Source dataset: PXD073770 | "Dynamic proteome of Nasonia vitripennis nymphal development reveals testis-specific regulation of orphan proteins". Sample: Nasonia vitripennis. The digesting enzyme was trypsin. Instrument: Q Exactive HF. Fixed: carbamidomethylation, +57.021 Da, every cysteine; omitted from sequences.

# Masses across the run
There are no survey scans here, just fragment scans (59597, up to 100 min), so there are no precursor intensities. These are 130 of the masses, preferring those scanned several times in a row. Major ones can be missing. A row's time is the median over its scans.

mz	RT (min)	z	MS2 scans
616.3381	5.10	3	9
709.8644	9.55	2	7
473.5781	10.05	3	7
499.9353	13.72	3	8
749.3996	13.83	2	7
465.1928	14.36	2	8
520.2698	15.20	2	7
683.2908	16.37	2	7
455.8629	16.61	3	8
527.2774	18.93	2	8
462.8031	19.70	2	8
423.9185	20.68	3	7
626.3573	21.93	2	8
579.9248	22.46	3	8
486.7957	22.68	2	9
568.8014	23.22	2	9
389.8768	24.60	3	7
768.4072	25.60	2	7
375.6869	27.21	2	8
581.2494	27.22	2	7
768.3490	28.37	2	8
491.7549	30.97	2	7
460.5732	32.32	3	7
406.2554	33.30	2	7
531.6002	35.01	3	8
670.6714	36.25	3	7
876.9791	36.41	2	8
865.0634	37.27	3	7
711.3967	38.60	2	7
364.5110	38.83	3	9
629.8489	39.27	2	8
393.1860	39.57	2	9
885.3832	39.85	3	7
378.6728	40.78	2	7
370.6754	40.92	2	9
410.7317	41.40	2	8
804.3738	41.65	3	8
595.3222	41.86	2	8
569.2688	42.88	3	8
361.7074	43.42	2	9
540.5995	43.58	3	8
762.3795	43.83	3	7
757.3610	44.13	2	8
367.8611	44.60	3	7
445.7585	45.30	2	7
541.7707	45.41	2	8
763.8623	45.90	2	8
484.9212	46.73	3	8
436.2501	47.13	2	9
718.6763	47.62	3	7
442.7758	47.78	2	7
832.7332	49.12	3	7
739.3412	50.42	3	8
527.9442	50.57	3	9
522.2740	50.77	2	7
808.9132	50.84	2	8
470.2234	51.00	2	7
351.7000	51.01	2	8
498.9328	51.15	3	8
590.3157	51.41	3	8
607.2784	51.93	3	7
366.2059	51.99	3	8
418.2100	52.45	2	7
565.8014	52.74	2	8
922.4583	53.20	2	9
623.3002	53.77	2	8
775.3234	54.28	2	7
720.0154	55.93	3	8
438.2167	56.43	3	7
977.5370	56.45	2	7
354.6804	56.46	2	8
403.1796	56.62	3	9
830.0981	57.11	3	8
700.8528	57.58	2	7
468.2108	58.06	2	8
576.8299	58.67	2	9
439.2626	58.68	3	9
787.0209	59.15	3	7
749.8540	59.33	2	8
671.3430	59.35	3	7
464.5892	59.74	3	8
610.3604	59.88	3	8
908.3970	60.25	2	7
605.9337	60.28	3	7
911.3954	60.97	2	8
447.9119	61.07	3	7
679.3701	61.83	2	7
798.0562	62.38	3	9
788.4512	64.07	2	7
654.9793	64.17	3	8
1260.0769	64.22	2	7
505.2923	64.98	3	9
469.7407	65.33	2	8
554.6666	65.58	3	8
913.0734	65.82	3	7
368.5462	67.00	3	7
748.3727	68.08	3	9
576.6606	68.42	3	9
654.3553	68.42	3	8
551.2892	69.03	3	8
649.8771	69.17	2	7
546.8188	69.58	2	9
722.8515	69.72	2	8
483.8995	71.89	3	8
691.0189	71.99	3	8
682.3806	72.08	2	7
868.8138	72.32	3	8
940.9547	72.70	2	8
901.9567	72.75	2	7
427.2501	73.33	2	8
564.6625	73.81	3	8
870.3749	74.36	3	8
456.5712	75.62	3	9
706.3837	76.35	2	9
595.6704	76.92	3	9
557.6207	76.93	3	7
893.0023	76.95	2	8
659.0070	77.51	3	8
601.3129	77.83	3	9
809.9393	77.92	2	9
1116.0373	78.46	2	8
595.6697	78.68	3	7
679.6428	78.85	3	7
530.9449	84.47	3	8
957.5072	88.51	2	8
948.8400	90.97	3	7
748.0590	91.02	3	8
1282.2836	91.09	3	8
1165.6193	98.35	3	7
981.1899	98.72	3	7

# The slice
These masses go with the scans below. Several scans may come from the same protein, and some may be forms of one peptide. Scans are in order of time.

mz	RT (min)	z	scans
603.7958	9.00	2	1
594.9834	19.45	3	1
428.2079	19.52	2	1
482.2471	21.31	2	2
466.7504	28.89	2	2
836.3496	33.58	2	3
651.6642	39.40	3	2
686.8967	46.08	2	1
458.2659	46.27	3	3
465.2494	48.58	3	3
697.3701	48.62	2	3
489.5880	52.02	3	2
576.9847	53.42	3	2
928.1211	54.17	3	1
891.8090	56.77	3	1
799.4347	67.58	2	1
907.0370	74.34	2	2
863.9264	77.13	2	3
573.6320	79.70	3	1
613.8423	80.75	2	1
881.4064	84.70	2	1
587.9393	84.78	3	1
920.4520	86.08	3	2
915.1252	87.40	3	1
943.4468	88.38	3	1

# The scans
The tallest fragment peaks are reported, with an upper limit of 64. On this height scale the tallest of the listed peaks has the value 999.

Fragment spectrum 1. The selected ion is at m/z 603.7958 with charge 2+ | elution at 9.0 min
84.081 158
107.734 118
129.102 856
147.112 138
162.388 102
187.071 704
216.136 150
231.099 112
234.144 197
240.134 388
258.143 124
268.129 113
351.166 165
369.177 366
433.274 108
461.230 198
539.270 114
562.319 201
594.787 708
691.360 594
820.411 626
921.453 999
Sequence: EGVTEEEAKSK
How sure: 99%
Peaks accounted for:
| m/z | ion |
|---|---|
| 921.453 | y(8) |
| 129.102 | y(1)-H2O |
| 594.787 | parent-H2O²⁺ |
| 187.071 | b(2) |
| 820.411 | y(7) |
| 691.360 | y(6) |
| 369.177 | b(4)-H2O |
| 562.319 | y(5) |
| 461.230 | y(8)²⁺ |
| 234.144 | y(2) |
| 84.081 | immonium K-NH3 |
| 216.136 | y(2)-H2O |
| 147.112 | y(1) |
| 258.143 | a(3) |
| 539.270 | y(10)²⁺ |
| 268.129 | b(3)-H2O |
| 433.274 | y(4) |

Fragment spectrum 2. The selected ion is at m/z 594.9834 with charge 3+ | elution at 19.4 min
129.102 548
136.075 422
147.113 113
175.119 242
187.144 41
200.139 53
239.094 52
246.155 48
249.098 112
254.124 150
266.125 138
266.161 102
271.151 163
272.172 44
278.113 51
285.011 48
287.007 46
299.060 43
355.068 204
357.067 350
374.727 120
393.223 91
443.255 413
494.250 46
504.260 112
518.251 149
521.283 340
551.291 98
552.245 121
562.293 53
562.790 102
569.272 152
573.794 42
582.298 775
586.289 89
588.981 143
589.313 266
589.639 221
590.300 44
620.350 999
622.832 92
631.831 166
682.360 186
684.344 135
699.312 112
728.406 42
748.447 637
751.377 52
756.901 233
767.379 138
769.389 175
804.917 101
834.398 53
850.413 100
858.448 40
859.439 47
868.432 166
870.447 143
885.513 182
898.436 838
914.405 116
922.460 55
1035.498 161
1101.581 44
Sequence: NRPSGGISEHKVQFAR
How sure: 99%
Peaks accounted for:
| m/z | ion |
|---|---|
| 620.350 | y(5) |
| 898.436 | b(9) |
| 582.298 | b(11)²⁺ |
| 748.447 | y(6) |
| 443.255 | y(7)²⁺ |
| 521.283 | y(4) |
| 589.313 | parent-NH3³⁺ |
| 175.119 | y(1) |
| 756.901 | y(14)²⁺ |
| 682.360 | b(7) |
| 885.513 | y(7) |
| 769.389 | b(8) |
| 631.831 | b(12)²⁺ |
| 271.151 | b(2) |
| 1035.498 | b(10) |
| 569.272 | b(6) |
| 254.124 | b(2)-NH3 |
| 518.251 | b(10)²⁺ |
| 588.981 | parent-H2O³⁺ |
| 870.447 | a(9) |
| 552.245 | b(6)-NH3 |
| 374.727 | y(6)²⁺ |
| 504.260 | y(4)-NH3 |
| 266.161 | internal HK |
| 804.917 | b(15)²⁺ |
| 551.291 | y(9)²⁺ |
| 622.832 | b(12)-H2O²⁺ |
| 393.223 | y(3) |
| 751.377 | b(8)-H2O |
| 246.155 | y(2) |
| 494.250 | b(5)-H2O |
| 1101.581 | y(9) |
| 573.794 | b(11)-NH3²⁺ |

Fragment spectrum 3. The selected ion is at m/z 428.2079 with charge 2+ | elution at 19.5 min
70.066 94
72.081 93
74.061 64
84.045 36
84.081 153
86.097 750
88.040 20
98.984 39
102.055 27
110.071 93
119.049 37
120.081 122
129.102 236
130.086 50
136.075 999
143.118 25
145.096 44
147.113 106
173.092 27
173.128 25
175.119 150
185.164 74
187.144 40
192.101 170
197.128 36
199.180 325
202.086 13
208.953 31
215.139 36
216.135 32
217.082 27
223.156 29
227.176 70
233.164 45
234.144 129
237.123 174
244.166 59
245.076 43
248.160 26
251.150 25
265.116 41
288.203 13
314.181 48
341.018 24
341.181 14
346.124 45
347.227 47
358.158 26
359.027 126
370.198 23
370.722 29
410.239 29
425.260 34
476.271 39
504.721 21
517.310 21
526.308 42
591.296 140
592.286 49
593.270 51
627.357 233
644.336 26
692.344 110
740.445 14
Sequence: YTDELSK
How sure: 99%
Peaks accounted for:
| m/z | ion |
|---|---|
| 136.075 | immonium Y |
| 86.097 | immonium L/I |
| 129.102 | y(1)-H2O |
| 237.123 | a(2) |
| 84.081 | immonium K-NH3 |
| 591.296 | y(5) |
| 234.144 | y(2) |
| 692.344 | y(6) |
| 147.113 | y(1) |
| 74.061 | immonium T |
| 130.086 | y(1)-NH3 |
| 347.227 | y(3) |
| 346.124 | internal TDE |
| 245.076 | internal DE |
| 265.116 | b(2) |
| 476.271 | y(4) |
| 84.045 | immonium E-H2O |
| 216.135 | y(2)-H2O |
| 217.082 | internal TD |
| 102.055 | immonium E |
| 358.158 | internal DEL |
| 88.040 | immonium D |

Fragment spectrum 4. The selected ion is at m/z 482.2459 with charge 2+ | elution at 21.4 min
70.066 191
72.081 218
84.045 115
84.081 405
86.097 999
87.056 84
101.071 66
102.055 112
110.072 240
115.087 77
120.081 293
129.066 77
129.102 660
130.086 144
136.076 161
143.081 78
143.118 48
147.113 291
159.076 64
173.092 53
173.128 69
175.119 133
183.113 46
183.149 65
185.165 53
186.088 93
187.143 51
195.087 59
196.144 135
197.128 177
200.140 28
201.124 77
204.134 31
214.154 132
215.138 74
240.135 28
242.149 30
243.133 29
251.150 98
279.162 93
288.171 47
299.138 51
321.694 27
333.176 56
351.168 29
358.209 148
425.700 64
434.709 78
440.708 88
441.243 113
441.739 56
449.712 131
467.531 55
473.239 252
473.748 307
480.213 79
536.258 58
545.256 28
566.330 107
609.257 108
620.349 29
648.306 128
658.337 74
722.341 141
Sequence: QILEEM[+15.9949]GK
How sure: 99%
Peaks accounted for:
| m/z | ion |
|---|---|
| 86.097 | immonium L/I |
| 129.102 | y(1)-H2O |
| 84.081 | immonium K-NH3 |
| 147.113 | y(1) |
| 473.239 | parent-H2O²⁺ |
| 130.086 | y(1)-NH3 |
| 722.341 | y(6) |
| 214.154 | a(2) |
| 84.045 | immonium E-H2O |
| 102.055 | immonium E |
| 609.257 | y(5) |
| 480.213 | y(4) |
| 658.337 | y(6)-CH4SO |
| 101.071 | a(1) |
| 204.134 | y(2) |
| 242.149 | b(2) |
| 351.168 | y(3) |
| 545.256 | y(5)-CH4SO |

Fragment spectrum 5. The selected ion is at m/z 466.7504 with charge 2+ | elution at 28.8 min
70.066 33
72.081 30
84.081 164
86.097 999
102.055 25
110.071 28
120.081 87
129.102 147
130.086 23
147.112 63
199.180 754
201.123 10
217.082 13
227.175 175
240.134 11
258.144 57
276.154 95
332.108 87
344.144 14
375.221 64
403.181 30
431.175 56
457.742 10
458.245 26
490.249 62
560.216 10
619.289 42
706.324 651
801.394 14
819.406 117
Sequence: LLSEDVEK
How sure: 99%
Peaks accounted for:
| m/z | ion |
|---|---|
| 86.097 | immonium L/I |
| 199.180 | a(2) |
| 706.324 | y(6) |
| 227.175 | b(2) |
| 84.081 | immonium K-NH3 |
| 129.102 | y(1)-H2O |
| 819.406 | y(7) |
| 276.154 | y(2) |
| 332.108 | internal SED |
| 375.221 | y(3) |
| 147.112 | y(1) |
| 490.249 | y(4) |
| 258.144 | y(2)-H2O |
| 431.175 | internal SEDV |
| 619.289 | y(5) |
| 72.081 | immonium V |
| 102.055 | immonium E |
| 130.086 | y(1)-NH3 |
| 801.394 | y(7)-H2O |
| 344.144 | internal EDV |
| 217.082 | internal SE |
| 201.123 | internal LS |
| 457.742 | parent-H2O²⁺ |

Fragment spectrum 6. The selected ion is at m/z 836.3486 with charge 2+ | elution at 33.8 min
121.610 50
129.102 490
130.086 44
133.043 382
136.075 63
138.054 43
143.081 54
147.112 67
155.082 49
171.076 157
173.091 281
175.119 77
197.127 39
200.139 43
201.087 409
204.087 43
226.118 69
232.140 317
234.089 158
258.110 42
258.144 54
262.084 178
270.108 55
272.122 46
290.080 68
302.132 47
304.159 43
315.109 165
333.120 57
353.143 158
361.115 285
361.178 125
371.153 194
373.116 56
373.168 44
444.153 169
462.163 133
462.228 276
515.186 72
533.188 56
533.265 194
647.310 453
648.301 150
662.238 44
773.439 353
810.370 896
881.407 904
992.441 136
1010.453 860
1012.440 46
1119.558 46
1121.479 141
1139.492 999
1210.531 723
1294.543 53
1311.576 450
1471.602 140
Sequence: AECTAEEAYNATEGR
How sure: 99%
Peaks accounted for:
| m/z | ion |
|---|---|
| 1139.492 | y(10) |
| 881.407 | y(8) |
| 810.370 | y(7) |
| 1010.453 | y(9) |
| 1210.531 | y(11) |
| 647.310 | y(6) |
| 1311.576 | y(12) |
| 201.087 | b(2) |
| 133.043 | immonium C(cam) |
| 232.140 | y(2) |
| 361.115 | b(3) |
| 173.091 | a(2) |
| 462.228 | y(4) |
| 533.265 | y(5) |
| 262.084 | internal CT |
| 444.153 | b(4)-H2O |
| 234.089 | internal CT-CO |
| 1121.479 | y(10)-H2O |
| 1471.602 | y(13) |
| 992.441 | y(9)-H2O |
| 462.163 | b(4) |
| 361.178 | y(3) |
| 175.119 | y(1) |
| 515.186 | b(5)-H2O |
| 290.080 | internal EC |
| 136.075 | immonium Y |
| 333.120 | a(3) |
| 1294.543 | y(12)-NH3 |
| 302.132 | internal TAE |
| 662.238 | b(6) |

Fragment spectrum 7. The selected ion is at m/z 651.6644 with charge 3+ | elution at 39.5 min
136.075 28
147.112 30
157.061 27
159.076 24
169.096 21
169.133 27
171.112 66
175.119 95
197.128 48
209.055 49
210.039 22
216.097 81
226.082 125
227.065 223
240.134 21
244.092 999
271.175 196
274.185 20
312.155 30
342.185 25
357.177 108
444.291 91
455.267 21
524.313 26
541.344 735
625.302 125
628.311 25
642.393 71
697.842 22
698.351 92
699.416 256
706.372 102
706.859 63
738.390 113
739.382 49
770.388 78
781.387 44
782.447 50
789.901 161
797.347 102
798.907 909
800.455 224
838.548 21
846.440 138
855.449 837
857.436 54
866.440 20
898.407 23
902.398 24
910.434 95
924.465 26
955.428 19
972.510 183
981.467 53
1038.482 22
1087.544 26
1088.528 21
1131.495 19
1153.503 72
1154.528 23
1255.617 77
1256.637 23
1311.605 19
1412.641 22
Sequence: DQLGQRPADGDTGTPGLVR
How sure: 99%
Peaks accounted for:
| m/z | ion |
|---|---|
| 244.092 | b(2) |
| 798.907 | y(16)²⁺ |
| 855.449 | y(17)²⁺ |
| 541.344 | y(5) |
| 699.416 | y(7) |
| 800.455 | y(8) |
| 227.065 | b(2)-NH3 |
| 271.175 | y(5)²⁺ |
| 972.510 | y(10) |
| 789.901 | y(16)-H2O²⁺ |
| 846.440 | y(17)-H2O²⁺ |
| 226.082 | b(2)-H2O |
| 357.177 | b(3) |
| 706.372 | y(14)²⁺ |
| 175.119 | y(1) |
| 698.351 | b(6) |
| 444.291 | y(4) |
| 216.097 | a(2) |
| 770.388 | y(15)²⁺ |
| 1255.617 | y(13) |
| 1153.503 | b(11) |
| 642.393 | y(6) |
| 171.112 | internal LG |
| 981.467 | b(9) |
| 782.447 | y(8)-H2O |
| 524.313 | y(5)-NH3 |
| 1087.544 | y(11) |
| 628.311 | y(13)²⁺ |
| 342.185 | internal GQR |
| 159.076 | internal TG |
| 697.842 | y(14)-NH3²⁺ |
| 1038.482 | b(10) |
| 1412.641 | b(14) |
| 169.096 | internal PA |
| 866.440 | b(8) |
| 274.185 | y(2) |
| 1311.605 | b(13) |

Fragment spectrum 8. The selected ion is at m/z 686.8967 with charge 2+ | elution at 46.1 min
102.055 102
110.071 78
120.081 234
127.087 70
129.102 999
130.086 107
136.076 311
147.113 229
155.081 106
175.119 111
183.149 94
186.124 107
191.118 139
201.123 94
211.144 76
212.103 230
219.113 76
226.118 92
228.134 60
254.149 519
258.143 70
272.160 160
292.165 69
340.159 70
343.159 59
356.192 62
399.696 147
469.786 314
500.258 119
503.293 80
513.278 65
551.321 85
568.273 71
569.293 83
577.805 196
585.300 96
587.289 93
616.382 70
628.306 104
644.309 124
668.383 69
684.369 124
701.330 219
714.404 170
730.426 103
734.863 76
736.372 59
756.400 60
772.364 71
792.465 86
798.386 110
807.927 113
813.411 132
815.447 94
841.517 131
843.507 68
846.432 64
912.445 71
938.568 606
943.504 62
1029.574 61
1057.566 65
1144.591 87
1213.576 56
Sequence: GTLYPPLKDIQK
How sure: 90%
Peaks accounted for:
| m/z | ion |
|---|---|
| 129.102 | y(1)-H2O |
| 938.568 | y(8) |
| 254.149 | b(3)-H2O |
| 469.786 | y(8)²⁺ |
| 136.076 | immonium Y |
| 147.113 | y(1) |
| 272.160 | b(3) |
| 841.517 | y(7) |
| 130.086 | y(1)-NH3 |
| 551.321 | y(9)²⁺ |
| 258.143 | y(2)-NH3 |
Likely co-fragmented peptide: KNDINVEVDADLNLNNKK/3 at m/z 686.03, with y(4) 503.293, b(5) 585.300, b(6) 684.369, y(6) 730.426, b(7) 813.411, y(7) 843.507, y(9) 1029.574, y(10) 1144.591, b(11) 1213.576

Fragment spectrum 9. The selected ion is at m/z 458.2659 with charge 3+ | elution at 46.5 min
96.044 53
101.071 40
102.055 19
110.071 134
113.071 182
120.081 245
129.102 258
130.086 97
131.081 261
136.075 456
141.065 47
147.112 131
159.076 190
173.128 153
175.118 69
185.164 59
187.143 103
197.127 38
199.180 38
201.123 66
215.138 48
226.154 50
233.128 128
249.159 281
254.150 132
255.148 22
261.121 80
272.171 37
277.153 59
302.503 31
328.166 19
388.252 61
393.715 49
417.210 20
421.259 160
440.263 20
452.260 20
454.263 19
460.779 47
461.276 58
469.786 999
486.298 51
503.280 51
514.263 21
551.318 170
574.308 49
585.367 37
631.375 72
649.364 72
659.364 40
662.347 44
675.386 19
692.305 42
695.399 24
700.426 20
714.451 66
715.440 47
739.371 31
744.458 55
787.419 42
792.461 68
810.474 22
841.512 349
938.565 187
The same neutral mass as scan 8, in a different charge state and at about the same time. Recurring here: that scan's y(1), y(7), y(8), y(8)²⁺ and y(9)²⁺.
Sequence: GTLYPPLKDIQK
How sure: 99%
Peaks accounted for:
| m/z | ion |
|---|---|
| 469.786 | y(8)²⁺ |
| 136.075 | immonium Y |
| 841.512 | y(7) |
| 249.159 | internal LY-CO |
| 131.081 | a(2) |
| 129.102 | y(1)-H2O |
| 159.076 | b(2) |
| 938.565 | y(8) |
| 551.318 | y(9)²⁺ |
| 421.259 | y(7)²⁺ |
| 254.150 | b(3)-H2O |
| 147.112 | y(1) |
| 233.128 | internal YP-CO |
| 187.143 | internal TL-CO |
| 130.086 | y(1)-NH3 |
| 261.121 | internal YP |
| 631.375 | y(5) |
| 388.252 | y(3) |
| 277.153 | internal LY |
| 461.276 | y(8)-NH3²⁺ |
| 744.458 | y(6) |
| 503.280 | y(4) |
| 215.138 | internal TL |
| 460.779 | y(8)-H2O²⁺ |
| 141.065 | b(2)-H2O |
| 101.071 | immonium Q |
| 197.127 | internal TL-H2O |
| 514.263 | b(5)-H2O |
| 417.210 | b(4)-H2O |
| 452.260 | parent-H2O³⁺ |
| 454.263 | internal PLKD |

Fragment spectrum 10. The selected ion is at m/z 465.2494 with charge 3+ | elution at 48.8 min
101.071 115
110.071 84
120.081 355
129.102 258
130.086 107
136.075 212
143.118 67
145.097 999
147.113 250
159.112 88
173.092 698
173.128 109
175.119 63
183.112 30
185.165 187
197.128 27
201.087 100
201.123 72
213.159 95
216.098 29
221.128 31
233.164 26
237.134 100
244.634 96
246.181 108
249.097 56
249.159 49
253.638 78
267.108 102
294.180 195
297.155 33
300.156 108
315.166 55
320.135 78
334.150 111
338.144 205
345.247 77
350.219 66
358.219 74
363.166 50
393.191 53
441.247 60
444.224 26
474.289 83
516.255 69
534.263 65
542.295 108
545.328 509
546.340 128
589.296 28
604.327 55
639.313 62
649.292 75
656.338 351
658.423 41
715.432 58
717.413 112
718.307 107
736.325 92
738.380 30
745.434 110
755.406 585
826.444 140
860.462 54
Sequence: EHAPVDSLAEVVK
How sure: 99%
Peaks accounted for:
| m/z | ion |
|---|---|
| 545.328 | y(5) |
| 129.102 | y(1)-H2O |
| 147.113 | y(1) |
| 338.144 | b(3) |
| 745.434 | y(7) |
| 173.128 | y(3)²⁺ |
| 300.156 | internal AEV |
| 246.181 | y(2) |
| 130.086 | y(1)-NH3 |
| 718.307 | b(7)-H2O |
| 267.108 | b(2) |
| 736.325 | b(7) |
| 110.071 | immonium H |
| 474.289 | y(4) |
| 320.135 | b(3)-H2O |
| 345.247 | y(3) |
| 649.292 | b(6) |
| 516.255 | b(5)-H2O |
| 534.263 | b(5) |
| 249.097 | b(2)-H2O |
| 860.462 | y(8) |
| 658.423 | y(6) |
Likely co-fragmented peptide: TAVNTFFK/2 at m/z 464.25, with b(2) 173.092, y(2) 294.180, y(3) 441.247, y(4) 542.295, y(5) 656.338, y(6) 755.406, y(7) 826.444

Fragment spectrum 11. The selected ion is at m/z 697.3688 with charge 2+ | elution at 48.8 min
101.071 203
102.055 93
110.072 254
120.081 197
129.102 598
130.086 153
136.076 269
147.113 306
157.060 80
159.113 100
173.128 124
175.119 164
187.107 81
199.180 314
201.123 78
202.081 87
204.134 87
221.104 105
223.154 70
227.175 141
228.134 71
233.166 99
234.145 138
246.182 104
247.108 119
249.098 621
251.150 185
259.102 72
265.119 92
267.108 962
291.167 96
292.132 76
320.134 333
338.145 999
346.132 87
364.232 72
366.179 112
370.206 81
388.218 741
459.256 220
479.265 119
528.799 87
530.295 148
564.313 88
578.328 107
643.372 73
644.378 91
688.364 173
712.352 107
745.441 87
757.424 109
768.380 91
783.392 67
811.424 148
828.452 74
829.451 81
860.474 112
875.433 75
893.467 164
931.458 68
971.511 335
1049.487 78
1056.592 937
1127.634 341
Same neutral mass as scan 10, at another charge and at about the same time. Recurring here: that scan's b(2), b(3), y(1), y(2), y(7) and y(8).
Sequence: EHAPVDSLAEVVK
How sure: 99%
Peaks accounted for:
| m/z | ion |
|---|---|
| 338.145 | b(3) |
| 267.108 | b(2) |
| 1056.592 | y(10) |
| 249.098 | b(2)-H2O |
| 129.102 | y(1)-H2O |
| 1127.634 | y(11) |
| 320.134 | b(3)-H2O |
| 147.113 | y(1) |
| 110.072 | immonium H |
| 688.364 | parent-H2O²⁺ |
| 130.086 | y(1)-NH3 |
| 173.128 | internal SL-CO |
| 860.474 | y(8) |
| 246.182 | y(2) |
| 102.055 | a(1) |
| 564.313 | y(11)²⁺ |
| 528.799 | y(10)²⁺ |
| 745.441 | y(7) |
| 201.123 | internal SL |
| 1049.487 | b(10) |

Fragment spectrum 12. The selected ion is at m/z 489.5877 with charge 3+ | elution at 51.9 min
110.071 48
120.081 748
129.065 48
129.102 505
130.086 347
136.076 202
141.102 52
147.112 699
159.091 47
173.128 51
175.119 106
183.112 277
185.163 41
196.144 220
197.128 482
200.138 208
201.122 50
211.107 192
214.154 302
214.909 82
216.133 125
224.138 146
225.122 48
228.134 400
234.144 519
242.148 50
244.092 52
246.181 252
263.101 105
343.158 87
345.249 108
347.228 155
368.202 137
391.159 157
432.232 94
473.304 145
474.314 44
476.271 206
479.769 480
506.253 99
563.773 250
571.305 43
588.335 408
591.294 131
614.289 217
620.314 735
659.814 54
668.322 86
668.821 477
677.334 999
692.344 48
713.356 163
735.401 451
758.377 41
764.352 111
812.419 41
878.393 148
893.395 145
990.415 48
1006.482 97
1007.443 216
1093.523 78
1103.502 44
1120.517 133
Compared with scan 3, this peptide measures about 611.34 Da heavier. Recurring here: scan 3's y(1), y(2), y(3), y(4), y(5) and y(6).
Sequence: LNLDRYTDELSK
How sure: 99%
Peaks accounted for:
| m/z | ion |
|---|---|
| 677.334 | y(11)²⁺ |
| 620.314 | y(10)²⁺ |
| 147.112 | y(1) |
| 234.144 | y(2) |
| 129.102 | y(1)-H2O |
| 668.821 | y(11)-NH3²⁺ |
| 228.134 | b(2) |
| 130.086 | y(1)-NH3 |
| 183.112 | internal LS-H2O |
| 563.773 | y(9)²⁺ |
| 200.138 | a(2) |
| 476.271 | y(4) |
| 136.076 | immonium Y |
| 211.107 | b(2)-NH3 |
| 347.228 | y(3) |
| 1120.517 | b(9) |
| 591.294 | y(5) |
| 216.133 | y(2)-H2O |
| 506.253 | y(8)²⁺ |
| 343.158 | internal NLD |
| 668.322 | y(11)-H2O²⁺ |
| 173.128 | internal LS-CO |
| 201.122 | internal LS |
| 692.344 | y(6) |
| 1103.502 | b(9)-NH3 |
| 758.377 | b(6)-NH3 |

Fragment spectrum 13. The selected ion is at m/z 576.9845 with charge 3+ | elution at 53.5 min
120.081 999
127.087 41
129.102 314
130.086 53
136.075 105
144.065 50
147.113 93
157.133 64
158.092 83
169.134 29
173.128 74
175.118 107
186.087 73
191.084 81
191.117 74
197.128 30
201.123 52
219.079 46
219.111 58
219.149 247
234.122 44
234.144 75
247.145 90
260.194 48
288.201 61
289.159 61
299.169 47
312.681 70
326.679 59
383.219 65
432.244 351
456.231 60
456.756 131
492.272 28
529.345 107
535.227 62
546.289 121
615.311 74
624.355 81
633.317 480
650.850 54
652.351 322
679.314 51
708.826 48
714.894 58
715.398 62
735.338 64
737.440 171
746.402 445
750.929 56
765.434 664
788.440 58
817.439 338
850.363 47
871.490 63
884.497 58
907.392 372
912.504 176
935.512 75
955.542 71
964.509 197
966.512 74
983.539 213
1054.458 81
Sequence: NNARPVIFALSNPTSK
How sure: 99%
Peaks accounted for:
| m/z | ion |
|---|---|
| 120.081 | immonium F |
| 765.434 | b(7) |
| 633.317 | y(6) |
| 746.402 | y(7) |
| 432.244 | y(4) |
| 817.439 | y(8) |
| 652.351 | b(6) |
| 129.102 | y(1)-H2O |
| 983.539 | b(9) |
| 964.509 | y(9) |
| 912.504 | b(8) |
| 737.440 | a(7) |
| 456.756 | b(8)²⁺ |
| 546.289 | y(5) |
| 147.113 | y(1) |
| 158.092 | internal NA-CO |
| 624.355 | a(6) |
| 234.144 | y(2) |
| 191.117 | internal FA-CO |
| 615.311 | y(6)-H2O |
| 173.128 | internal LS-CO |
| 966.512 | b(9)-NH3 |
| 186.087 | internal NA |
| 955.542 | a(9) |
| 383.219 | b(7)²⁺ |
| 456.231 | b(4) |
| 326.679 | b(6)²⁺ |
| 219.111 | internal FA |
| 750.929 | y(14)²⁺ |
| 130.086 | y(1)-NH3 |
| 201.123 | internal LS |
| 197.128 | internal PV |
| 169.134 | internal PV-CO |
| 492.272 | b(9)²⁺ |

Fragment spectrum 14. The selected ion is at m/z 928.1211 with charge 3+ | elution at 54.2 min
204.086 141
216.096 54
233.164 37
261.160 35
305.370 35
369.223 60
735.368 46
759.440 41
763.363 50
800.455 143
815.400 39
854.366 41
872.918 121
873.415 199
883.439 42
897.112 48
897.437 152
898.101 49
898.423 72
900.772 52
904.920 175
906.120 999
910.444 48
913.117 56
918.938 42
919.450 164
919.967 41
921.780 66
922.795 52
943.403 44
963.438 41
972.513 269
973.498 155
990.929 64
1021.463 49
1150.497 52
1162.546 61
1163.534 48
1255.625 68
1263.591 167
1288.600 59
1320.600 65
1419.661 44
Sequence: M[+15.9949]FTFERDQLGQRPADGDTGTPGLVR as its M+2 isotope
How sure: 60%
Peaks accounted for:
| m/z | ion |
|---|---|
| 906.120 | parent-CH4SO³⁺ |
| 972.513 | y(10) |
| 904.920 | b(15)²⁺ |
| 800.455 | y(8) |
| 1255.625 | y(13) |
| 921.780 | parent-NH3³⁺ |
| 990.929 | b(17)²⁺ |
| 763.363 | b(12)²⁺ |
| 943.403 | b(7) |

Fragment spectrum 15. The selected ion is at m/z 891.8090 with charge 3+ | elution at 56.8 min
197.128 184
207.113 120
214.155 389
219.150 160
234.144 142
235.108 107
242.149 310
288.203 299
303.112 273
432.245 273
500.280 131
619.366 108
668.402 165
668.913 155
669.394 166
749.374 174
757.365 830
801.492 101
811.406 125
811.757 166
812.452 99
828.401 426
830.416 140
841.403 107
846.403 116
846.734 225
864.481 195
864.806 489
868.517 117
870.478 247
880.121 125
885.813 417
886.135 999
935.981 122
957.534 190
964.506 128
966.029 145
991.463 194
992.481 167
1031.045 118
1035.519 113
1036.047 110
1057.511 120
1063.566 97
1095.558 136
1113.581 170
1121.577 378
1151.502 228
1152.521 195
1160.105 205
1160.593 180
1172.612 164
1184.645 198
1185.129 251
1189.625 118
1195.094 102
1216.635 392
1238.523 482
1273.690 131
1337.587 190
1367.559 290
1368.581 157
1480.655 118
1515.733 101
Compared with scan 13, the neutral mass is about 944.47 Da heavier. Recurring here: scan 13's y(2), y(4) and y(9).
Sequence: QILEEM[+15.9949]GKNNARPVIFALSNPTSK
How sure: 90%
Peaks accounted for:
| m/z | ion |
|---|---|
| 886.135 | parent-NH3³⁺ |
| 885.813 | parent-H2O³⁺ |
| 1216.635 | y(22)²⁺ |
| 214.155 | a(2) |
| 1121.577 | b(20)²⁺ |
| 242.149 | b(2) |
| 432.245 | y(4) |
| 1160.105 | y(21)²⁺ |
| 957.534 | y(18)²⁺ |
| 749.374 | b(13)²⁺ |
| 234.144 | y(2) |
| 1095.558 | y(20)²⁺ |
| 1273.690 | y(12) |
| 964.506 | y(9) |
| 1031.045 | y(19)²⁺ |
| 1063.566 | y(20)-CH4SO²⁺ |
Likely co-fragmented peptide: VGKGEVVKAPGTLVVSCYAPCPDIR/3 at m/z 891.47, with y(2) 288.203, y(4) 500.280, b(7) 669.394, y(6) 757.365, y(7) 828.401, b(9) 868.517, y(8) 991.463, y(10) 1238.523, y(11) 1337.587

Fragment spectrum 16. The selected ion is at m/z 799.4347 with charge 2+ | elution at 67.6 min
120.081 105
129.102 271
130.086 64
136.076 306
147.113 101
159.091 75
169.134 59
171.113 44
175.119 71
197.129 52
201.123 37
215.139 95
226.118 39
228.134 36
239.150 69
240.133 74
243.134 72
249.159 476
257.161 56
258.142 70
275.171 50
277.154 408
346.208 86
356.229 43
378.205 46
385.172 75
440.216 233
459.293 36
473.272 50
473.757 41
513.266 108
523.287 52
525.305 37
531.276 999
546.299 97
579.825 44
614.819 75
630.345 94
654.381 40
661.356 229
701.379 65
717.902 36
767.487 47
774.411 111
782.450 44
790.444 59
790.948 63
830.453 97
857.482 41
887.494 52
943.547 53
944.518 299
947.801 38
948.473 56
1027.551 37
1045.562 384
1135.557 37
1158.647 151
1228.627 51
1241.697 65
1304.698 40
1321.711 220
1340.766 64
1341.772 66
Sequence: YIYLTGLLDRNEK
How sure: 99%
Peaks accounted for:
| m/z | ion |
|---|---|
| 249.159 | a(2) |
| 277.154 | b(2) |
| 1045.562 | y(9) |
| 136.076 | immonium Y |
| 944.518 | y(8) |
| 129.102 | y(1)-H2O |
| 440.216 | b(3) |
| 661.356 | y(11)²⁺ |
| 1321.711 | y(11) |
| 1158.647 | y(10) |
| 774.411 | y(6) |
| 147.113 | y(1) |
| 546.299 | y(4) |
| 215.139 | internal LT |
| 258.142 | y(2)-H2O |
| 130.086 | y(1)-NH3 |
| 887.494 | y(7) |
| 523.287 | y(9)²⁺ |
| 197.129 | internal LT-H2O |
| 378.205 | internal YLT |
| 579.825 | y(10)²⁺ |
| 171.113 | internal GL |
| 1304.698 | b(11)-H2O |
| 1027.551 | y(9)-H2O |
| 717.902 | y(12)²⁺ |
Likely co-fragmented peptide: KQVGQLIGQWLAQK/2 at m/z 798.97, with b(2) 257.161, y(2) 275.171, y(3) 346.208, b(3) 356.229, y(4) 459.293, y(7) 830.453, y(11) 1241.697, y(12) 1340.766

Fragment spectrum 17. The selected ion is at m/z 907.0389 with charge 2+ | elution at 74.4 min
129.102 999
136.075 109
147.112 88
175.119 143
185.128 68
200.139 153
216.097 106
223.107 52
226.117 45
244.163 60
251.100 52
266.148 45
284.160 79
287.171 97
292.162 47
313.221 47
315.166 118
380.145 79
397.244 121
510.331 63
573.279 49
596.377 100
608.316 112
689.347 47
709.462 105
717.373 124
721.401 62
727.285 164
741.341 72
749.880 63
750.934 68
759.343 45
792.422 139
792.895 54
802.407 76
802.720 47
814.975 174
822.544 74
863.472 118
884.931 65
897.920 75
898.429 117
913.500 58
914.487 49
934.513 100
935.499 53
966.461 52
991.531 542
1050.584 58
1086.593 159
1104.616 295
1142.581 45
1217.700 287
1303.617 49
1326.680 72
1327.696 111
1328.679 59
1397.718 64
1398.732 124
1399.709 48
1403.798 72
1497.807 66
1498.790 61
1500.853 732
Sequence: LAKPSVLIGAAAIGGAFTR
How sure: 99%
Peaks accounted for:
| m/z | ion |
|---|---|
| 1500.853 | y(16) |
| 991.531 | y(11) |
| 1104.616 | y(12) |
| 1217.700 | y(13) |
| 814.975 | y(17)²⁺ |
| 200.139 | internal AK |
| 175.119 | y(1) |
| 397.244 | internal PSVL |
| 863.472 | y(9) |
| 608.316 | y(6) |
| 709.462 | b(7) |
| 596.377 | b(6) |
| 934.513 | y(10) |
| 284.160 | internal PSV |
| 822.544 | b(8) |
| 1403.798 | y(15) |
| 750.934 | y(16)²⁺ |
| 185.128 | b(2) |
| 510.331 | internal PSVLI |
| 721.401 | y(7) |
| 313.221 | b(3) |
| 266.148 | internal PSV-H2O |

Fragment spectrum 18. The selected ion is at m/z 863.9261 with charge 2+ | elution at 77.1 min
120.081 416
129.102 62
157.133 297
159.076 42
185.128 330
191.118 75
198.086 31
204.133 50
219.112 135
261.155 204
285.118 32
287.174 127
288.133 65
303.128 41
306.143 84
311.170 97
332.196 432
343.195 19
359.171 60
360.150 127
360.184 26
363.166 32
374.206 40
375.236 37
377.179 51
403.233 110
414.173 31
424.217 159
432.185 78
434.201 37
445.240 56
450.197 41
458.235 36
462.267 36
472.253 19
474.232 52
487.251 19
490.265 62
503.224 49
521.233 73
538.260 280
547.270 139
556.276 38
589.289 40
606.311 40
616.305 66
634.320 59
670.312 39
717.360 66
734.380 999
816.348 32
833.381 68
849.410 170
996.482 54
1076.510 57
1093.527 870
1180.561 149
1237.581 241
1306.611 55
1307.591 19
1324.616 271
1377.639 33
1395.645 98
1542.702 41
Sequence: AIFASGSPFDPVNYGGK
How sure: 99%
Peaks accounted for:
| m/z | ion |
|---|---|
| 734.380 | y(7) |
| 1093.527 | y(10) |
| 332.196 | b(3) |
| 120.081 | immonium F |
| 185.128 | b(2) |
| 157.133 | a(2) |
| 538.260 | y(5) |
| 1324.616 | y(13) |
| 1237.581 | y(12) |
| 261.155 | y(3) |
| 849.410 | y(8) |
| 424.217 | y(4) |
| 1180.561 | y(11) |
| 547.270 | y(10)²⁺ |
| 219.112 | internal FA |
| 403.233 | b(4) |
| 1395.645 | y(14) |
| 311.170 | internal PVN |
| 306.143 | internal FAS |
| 191.118 | internal FA-CO |
| 521.233 | y(5)-NH3 |
| 616.305 | b(7)-H2O |
| 717.360 | y(7)-NH3 |
| 288.133 | internal FAS-H2O |
| 129.102 | y(1)-H2O |
| 490.265 | b(5) |
| 634.320 | b(7) |
| 1076.510 | y(10)-NH3 |
| 1306.611 | y(13)-H2O |
| 996.482 | y(9) |
| 474.232 | internal PVNY |
| 377.179 | internal VNY |
| 204.133 | y(2) |
| 159.076 | internal AS |
| 303.128 | internal ASGS |
| 556.276 | internal PFDPV |
| 375.236 | a(4) |
| 434.201 | internal VNYG |
| 462.267 | a(5) |
| 1377.639 | y(14)-H2O |
| 363.166 | internal FASG |
| 1307.591 | y(13)-NH3 |
| 472.253 | b(5)-H2O |

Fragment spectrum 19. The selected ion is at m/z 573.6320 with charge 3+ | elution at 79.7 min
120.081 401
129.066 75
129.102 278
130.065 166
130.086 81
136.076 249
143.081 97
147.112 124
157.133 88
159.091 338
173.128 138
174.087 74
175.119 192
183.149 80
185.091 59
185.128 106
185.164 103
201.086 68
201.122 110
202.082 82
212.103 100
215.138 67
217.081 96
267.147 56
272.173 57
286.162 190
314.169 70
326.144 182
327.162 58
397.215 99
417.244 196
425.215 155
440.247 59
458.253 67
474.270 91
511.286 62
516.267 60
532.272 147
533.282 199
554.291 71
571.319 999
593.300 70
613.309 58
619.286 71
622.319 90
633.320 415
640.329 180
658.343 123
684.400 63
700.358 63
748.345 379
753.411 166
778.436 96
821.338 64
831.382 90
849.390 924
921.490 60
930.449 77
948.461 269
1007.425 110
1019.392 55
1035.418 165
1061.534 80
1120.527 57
Sequence: AATTLAEIVTDTDLER
How sure: 99%
Peaks accounted for:
| m/z | ion |
|---|---|
| 849.390 | y(7) |
| 633.320 | y(5) |
| 748.345 | y(6) |
| 948.461 | y(8) |
| 417.244 | y(3) |
| 175.119 | y(1) |
| 640.329 | b(7)-H2O |
| 753.411 | b(8)-H2O |
| 532.272 | y(4) |
| 658.343 | b(7) |
| 143.081 | b(2) |
| 831.382 | y(7)-H2O |
| 622.319 | y(11)-H2O²⁺ |
| 1061.534 | y(9) |
| 930.449 | y(8)-H2O |
| 314.169 | internal LAE |
| 458.253 | b(5) |
| 511.286 | b(6)-H2O |
| 440.247 | b(5)-H2O |
| 327.162 | b(4)-H2O |

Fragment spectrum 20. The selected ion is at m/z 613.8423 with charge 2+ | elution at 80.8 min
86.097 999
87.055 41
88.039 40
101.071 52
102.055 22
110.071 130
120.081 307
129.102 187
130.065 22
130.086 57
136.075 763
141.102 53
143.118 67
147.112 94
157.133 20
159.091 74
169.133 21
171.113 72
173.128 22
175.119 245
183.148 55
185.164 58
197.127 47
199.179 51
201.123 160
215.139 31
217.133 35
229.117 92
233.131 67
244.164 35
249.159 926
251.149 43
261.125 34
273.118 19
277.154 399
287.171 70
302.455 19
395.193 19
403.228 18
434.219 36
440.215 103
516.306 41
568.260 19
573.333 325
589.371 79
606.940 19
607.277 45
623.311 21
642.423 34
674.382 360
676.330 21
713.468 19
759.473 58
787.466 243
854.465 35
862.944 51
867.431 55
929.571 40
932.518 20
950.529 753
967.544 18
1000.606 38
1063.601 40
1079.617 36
Against scan 16, the neutral mass is about 371.18 Da lighter. The peaks in common include that scan's b(2) and b(3). Moved by the same mass: scan 16's y(4) to 175.119 (y(1) here), y(6) to 403.228 (y(3) here), y(8) to 573.333 (y(5) here), y(9) to 674.382 (y(6) here), y(10) to 787.466 (y(7) here).
Sequence: YIYLTGLLDR
How sure: 99%
Peaks accounted for:
| m/z | ion |
|---|---|
| 86.097 | immonium L/I |
| 249.159 | a(2) |
| 136.075 | immonium Y |
| 950.529 | y(8) |
| 277.154 | b(2) |
| 674.382 | y(6) |
| 573.333 | y(5) |
| 175.119 | y(1) |
| 787.466 | y(7) |
| 201.123 | internal LD-CO |
| 440.215 | b(3) |
| 229.117 | internal LD |
| 171.113 | internal GL |
| 287.171 | y(5)²⁺ |
| 143.118 | internal GL-CO |
| 197.127 | internal LT-H2O |
| 88.039 | immonium D |
| 215.139 | internal LT |
| 932.518 | y(8)-H2O |
| 273.118 | y(2)-NH3 |
| 403.228 | y(3) |

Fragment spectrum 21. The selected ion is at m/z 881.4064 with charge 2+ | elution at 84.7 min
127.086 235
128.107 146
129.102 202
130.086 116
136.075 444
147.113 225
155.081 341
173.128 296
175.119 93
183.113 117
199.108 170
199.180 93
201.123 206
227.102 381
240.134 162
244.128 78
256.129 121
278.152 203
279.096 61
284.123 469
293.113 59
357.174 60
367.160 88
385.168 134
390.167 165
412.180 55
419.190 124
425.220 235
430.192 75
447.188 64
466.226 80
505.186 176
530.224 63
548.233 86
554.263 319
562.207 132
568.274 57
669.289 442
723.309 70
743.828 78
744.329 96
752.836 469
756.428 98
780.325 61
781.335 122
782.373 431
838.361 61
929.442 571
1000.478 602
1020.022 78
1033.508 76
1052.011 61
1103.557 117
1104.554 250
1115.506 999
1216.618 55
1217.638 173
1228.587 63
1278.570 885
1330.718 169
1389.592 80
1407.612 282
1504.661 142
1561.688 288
Sequence: VTGPEYDAFIDEFMK
How sure: 99%
Peaks accounted for:
| m/z | ion |
|---|---|
| 1115.506 | y(9) |
| 1278.570 | y(10) |
| 1000.478 | y(8) |
| 929.442 | y(7) |
| 284.123 | internal GPE |
| 752.836 | y(12)²⁺ |
| 136.075 | immonium Y |
| 669.289 | y(5) |
| 782.373 | y(6) |
| 227.102 | internal PE |
| 155.081 | internal GP |
| 554.263 | y(4) |
| 173.128 | a(2) |
| 1561.688 | y(13) |
| 1407.612 | y(11) |
| 127.086 | internal GP-CO |
| 425.220 | y(3) |
| 147.113 | y(1) |
| 201.123 | b(2) |
| 278.152 | y(2) |
| 129.102 | y(1)-H2O |
| 199.108 | internal PE-CO |
| 390.167 | internal PEY |
| 240.134 | b(3)-H2O |
| 1504.661 | y(12) |
| 385.168 | internal TGPE |
| 256.129 | internal TGP |
| 183.113 | b(2)-H2O |
| 130.086 | y(1)-NH3 |
| 744.329 | y(12)-H2O²⁺ isotope |
| 466.226 | b(5)-H2O |
| 1389.592 | y(11)-H2O |
| 743.828 | y(12)-H2O²⁺ |
| 447.188 | internal GPEY |
| 279.096 | internal YD |
| 293.113 | internal EY |

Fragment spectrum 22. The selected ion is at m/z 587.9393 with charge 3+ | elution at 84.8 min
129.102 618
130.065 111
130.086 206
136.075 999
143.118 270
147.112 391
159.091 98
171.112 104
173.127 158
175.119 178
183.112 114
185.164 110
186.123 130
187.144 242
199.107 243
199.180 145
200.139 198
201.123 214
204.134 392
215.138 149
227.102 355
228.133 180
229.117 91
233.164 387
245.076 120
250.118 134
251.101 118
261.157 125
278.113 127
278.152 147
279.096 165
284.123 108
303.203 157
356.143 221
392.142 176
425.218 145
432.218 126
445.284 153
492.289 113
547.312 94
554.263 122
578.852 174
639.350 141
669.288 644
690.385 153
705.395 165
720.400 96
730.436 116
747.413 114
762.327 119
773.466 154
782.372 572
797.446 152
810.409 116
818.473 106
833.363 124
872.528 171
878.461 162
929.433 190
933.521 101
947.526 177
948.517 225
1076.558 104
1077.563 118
Same neutral mass as scan 21, at another charge and at about the same time. The peaks in common include that scan's b(2), y(1), y(2), y(3), y(4), y(5), y(6) and y(7).
Sequence: VTGPEYDAFIDEFMK
How sure: 99%
Peaks accounted for:
| m/z | ion |
|---|---|
| 136.075 | immonium Y |
| 669.288 | y(5) |
| 129.102 | y(1)-H2O |
| 782.372 | y(6) |
| 147.112 | y(1) |
| 201.123 | b(2) |
| 130.086 | y(1)-NH3 |
| 929.433 | y(7) |
| 392.142 | internal DEF |
| 173.127 | a(2) |
| 278.152 | y(2) |
| 425.218 | y(3) |
| 833.363 | b(8) |
| 554.263 | y(4) |
| 762.327 | b(7) |
| 183.112 | b(2)-H2O |
| 284.123 | internal GPE |

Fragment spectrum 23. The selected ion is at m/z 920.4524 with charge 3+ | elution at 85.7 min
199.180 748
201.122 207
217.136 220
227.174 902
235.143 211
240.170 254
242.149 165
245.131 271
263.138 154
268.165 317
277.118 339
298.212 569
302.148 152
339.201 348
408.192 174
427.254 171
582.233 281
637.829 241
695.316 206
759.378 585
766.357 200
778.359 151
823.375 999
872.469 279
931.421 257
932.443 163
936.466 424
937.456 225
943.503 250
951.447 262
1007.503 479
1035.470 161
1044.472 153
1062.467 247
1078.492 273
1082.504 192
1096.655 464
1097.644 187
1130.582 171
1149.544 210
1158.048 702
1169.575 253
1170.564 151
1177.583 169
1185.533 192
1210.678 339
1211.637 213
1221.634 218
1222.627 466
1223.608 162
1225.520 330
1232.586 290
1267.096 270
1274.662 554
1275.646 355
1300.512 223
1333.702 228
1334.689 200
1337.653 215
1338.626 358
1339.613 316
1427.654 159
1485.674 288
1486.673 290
Sequence: MLYPGQGNNSYIFPGIALGAICAGM[+15.9949]K
How sure: 90%
Peaks accounted for:
| m/z | ion |
|---|---|
| 823.375 | y(8) |
| 759.378 | y(8)-CH4SO |
| 298.212 | internal IAL |
| 1274.662 | y(13) |
| 1007.503 | y(10) |
| 936.466 | y(9) |
| 1338.626 | b(12) |
| 339.201 | internal PGIA |
| 277.118 | y(2)-NH3 |
| 1225.520 | b(11) |
| 268.165 | internal PGI |
| 1486.673 | b(13) isotope |
| 1485.674 | b(13) |
| 582.233 | y(5) |
| 245.131 | b(2) |
| 943.503 | y(10)-CH4SO |
| 1062.467 | b(10) |
| 637.829 | y(13)²⁺ |
| 217.136 | a(2) |
| 695.316 | y(6) |
| 766.357 | y(7) |
| 408.192 | b(3) |
| 242.149 | internal GIA |
| 1044.472 | b(10)-H2O |
| 302.148 | internal FPG |

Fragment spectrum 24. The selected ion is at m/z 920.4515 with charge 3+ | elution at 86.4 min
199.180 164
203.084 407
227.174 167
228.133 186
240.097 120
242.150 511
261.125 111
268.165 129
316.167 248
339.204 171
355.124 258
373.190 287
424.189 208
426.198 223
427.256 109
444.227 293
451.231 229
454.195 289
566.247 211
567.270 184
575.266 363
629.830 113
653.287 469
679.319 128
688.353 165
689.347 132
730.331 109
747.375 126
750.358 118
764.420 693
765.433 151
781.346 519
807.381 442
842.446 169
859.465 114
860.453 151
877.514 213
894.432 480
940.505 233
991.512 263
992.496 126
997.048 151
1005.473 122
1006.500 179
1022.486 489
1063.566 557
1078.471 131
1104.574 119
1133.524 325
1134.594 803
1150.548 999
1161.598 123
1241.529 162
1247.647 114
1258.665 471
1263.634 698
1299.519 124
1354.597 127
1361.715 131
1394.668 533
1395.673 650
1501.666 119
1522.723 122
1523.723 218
Sequence: M[+15.9949]LYPGQGNNSYIFPGIALGAICAGMK
How sure: 99%
Peaks accounted for:
| m/z | ion |
|---|---|
| 1258.665 | y(13) |
| 807.381 | y(8) |
| 991.512 | y(10) |
| 566.247 | y(5) |
| 424.189 | b(3) |
| 1241.529 | b(11) |
| 1078.471 | b(10) |
| 679.319 | y(6) |
| 1354.597 | b(12) |
| 1161.598 | y(12) |
| 1104.574 | y(11) |
| 1501.666 | b(13) |
| 750.358 | y(7) |
| 629.830 | y(13)²⁺ |
| 261.125 | b(2) |

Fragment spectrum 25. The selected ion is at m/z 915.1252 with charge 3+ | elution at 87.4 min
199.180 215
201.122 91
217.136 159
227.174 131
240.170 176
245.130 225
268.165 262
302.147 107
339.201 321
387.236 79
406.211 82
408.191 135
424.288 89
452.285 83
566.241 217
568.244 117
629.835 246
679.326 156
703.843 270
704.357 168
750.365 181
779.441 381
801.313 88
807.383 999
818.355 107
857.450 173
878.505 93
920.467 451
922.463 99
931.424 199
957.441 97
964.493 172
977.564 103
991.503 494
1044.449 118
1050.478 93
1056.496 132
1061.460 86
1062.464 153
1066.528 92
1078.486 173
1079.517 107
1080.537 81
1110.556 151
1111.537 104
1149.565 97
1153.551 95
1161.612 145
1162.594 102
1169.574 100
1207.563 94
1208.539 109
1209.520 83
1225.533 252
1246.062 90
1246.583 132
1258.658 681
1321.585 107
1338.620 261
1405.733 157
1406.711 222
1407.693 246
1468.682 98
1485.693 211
Compared with scan 24, the neutral mass is about 15.98 Da lighter. The peaks in common include that scan's y(5), y(6), y(7), y(8), y(10), y(12), y(13) and y(13)²⁺. Moved by the same mass: scan 24's b(11) to 1225.533, b(12) to 1338.620, b(13) to 1485.693.
Sequence: MLYPGQGNNSYIFPGIALGAICAGMK
How sure: 90%
Peaks accounted for:
| m/z | ion |
|---|---|
| 807.383 | y(8) |
| 1258.658 | y(13) |
| 991.503 | y(10) |
| 920.467 | y(9) |
| 339.201 | internal PGIA |
| 268.165 | internal PGI |
| 1338.620 | b(12) |
| 1225.533 | b(11) |
| 629.835 | y(13)²⁺ |
| 245.130 | b(2) |
| 566.241 | y(5) |
| 1485.693 | b(13) |
| 750.365 | y(7) |
| 217.136 | a(2) |
| 1405.733 | y(14) |
| 679.326 | y(6) |
| 1062.464 | b(10) |
| 1161.612 | y(12) |
| 408.191 | b(3) |
| 1044.449 | b(10)-H2O |
| 568.244 | internal PGQGNN |
| 302.147 | internal FPG |
| 1321.585 | b(12)-NH3 |
| 1111.537 | y(22)-NH3²⁺ |
| 452.285 | internal PGIAL |
| 406.211 | y(4) |

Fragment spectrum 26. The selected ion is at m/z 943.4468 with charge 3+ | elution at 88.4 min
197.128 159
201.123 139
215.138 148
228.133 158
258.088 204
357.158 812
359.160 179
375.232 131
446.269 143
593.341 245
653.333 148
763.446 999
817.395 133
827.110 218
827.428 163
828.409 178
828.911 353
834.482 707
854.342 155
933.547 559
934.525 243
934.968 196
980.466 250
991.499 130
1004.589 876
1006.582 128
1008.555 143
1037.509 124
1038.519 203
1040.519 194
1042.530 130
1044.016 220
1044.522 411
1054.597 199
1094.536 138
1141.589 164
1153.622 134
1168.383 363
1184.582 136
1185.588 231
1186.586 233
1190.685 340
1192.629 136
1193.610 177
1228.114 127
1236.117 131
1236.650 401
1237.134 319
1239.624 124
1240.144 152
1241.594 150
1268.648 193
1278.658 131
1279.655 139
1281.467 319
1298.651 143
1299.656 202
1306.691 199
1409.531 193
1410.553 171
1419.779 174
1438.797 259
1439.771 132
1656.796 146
Sequence: DHYCTFNDDIQGTASVAVAGLFASLR
How sure: 90%
Peaks accounted for:
| m/z | ion |
|---|---|
| 763.446 | y(7) |
| 1004.589 | y(10) |
| 834.482 | y(8) |
| 933.547 | y(9) |
| 1168.383 | b(9) |
| 1190.685 | y(12) |
| 1281.467 | b(10) |
| 593.341 | y(5) |
| 1409.531 | b(11) |
| 1419.779 | y(15) |
| 228.133 | internal VAG |
| 854.342 | b(15)-H2O²⁺ |
| 446.269 | y(4) |
| 375.232 | y(3) |

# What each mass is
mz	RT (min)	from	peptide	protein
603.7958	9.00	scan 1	EGVTEEEAKSK	Malic enzyme (A0A7M7LK23)
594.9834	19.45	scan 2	NRPSGGISEHKVQFAR	Malic enzyme (A0A7M7LK23)
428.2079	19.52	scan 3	YTDELSK	Malic enzyme (A0A7M7LK23)
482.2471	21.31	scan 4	QILEEM[+15.9949]GK	Malic enzyme (A0A7M7LK23)
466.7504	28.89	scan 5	LLSEDVEK	Malic enzyme (A0A7M7LK23)
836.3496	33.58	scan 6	AECTAEEAYNATEGR	Malic enzyme (A0A7M7LK23)
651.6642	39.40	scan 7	DQLGQRPADGDTGTPGLVR	Malic enzyme (A0A7M7LK23)
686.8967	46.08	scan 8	GTLYPPLKDIQK	Malic enzyme (A0A7M7LK23)
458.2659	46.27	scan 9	GTLYPPLKDIQK	Malic enzyme (A0A7M7LK23)
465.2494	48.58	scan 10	EHAPVDSLAEVVK	Malic enzyme (A0A7M7LK23)
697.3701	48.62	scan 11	EHAPVDSLAEVVK	Malic enzyme (A0A7M7LK23)
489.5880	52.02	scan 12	LNLDRYTDELSK	Malic enzyme (A0A7M7LK23)
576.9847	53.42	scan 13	NNARPVIFALSNPTSK	Malic enzyme (A0A7M7LK23)
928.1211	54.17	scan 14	M[+15.9949]FTFERDQLGQRPADGDTGTPGLVR as its M+2 isotope (uncertain)	Malic enzyme (A0A7M7LK23), if the peptide is right
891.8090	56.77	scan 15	QILEEM[+15.9949]GKNNARPVIFALSNPTSK	Malic enzyme (A0A7M7LK23)
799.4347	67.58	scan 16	YIYLTGLLDRNEK	Malic enzyme (A0A7M7LK23)
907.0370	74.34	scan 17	LAKPSVLIGAAAIGGAFTR	Malic enzyme (A0A7M7LK23)
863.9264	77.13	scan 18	AIFASGSPFDPVNYGGK	Malic enzyme (A0A7M7LK23)
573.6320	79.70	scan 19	AATTLAEIVTDTDLER	Malic enzyme (A0A7M7LK23)
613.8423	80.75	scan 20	YIYLTGLLDR	Malic enzyme (A0A7M7LK23)
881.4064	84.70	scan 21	VTGPEYDAFIDEFMK	Malic enzyme (A0A7M7LK23)
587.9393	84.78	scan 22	VTGPEYDAFIDEFMK	Malic enzyme (A0A7M7LK23)
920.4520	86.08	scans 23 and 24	M[+15.9949]LYPGQGNNSYIFPGIALGAICAGMK	Malic enzyme (A0A7M7LK23)
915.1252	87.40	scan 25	MLYPGQGNNSYIFPGIALGAICAGMK	Malic enzyme (A0A7M7LK23)
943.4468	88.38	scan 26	DHYCTFNDDIQGTASVAVAGLFASLR	Malic enzyme (A0A7M7LK23)

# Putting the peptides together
- Scans 1, 2, 3, 4, 5, 6, 7, 8, 9, 10, 11, 12, 13, 15, 16, 17, 18, 19, 20, 21, 22, 23, 24, 25 and 26: 20 peptides of Malic enzyme (A0A7M7LK23). These scans cover residues 86-104, 150-174, 179-186, 306-320, 351-376, 410-420, 433-562 and 572-599 of its 653 residues. Scan 14 may belong here too.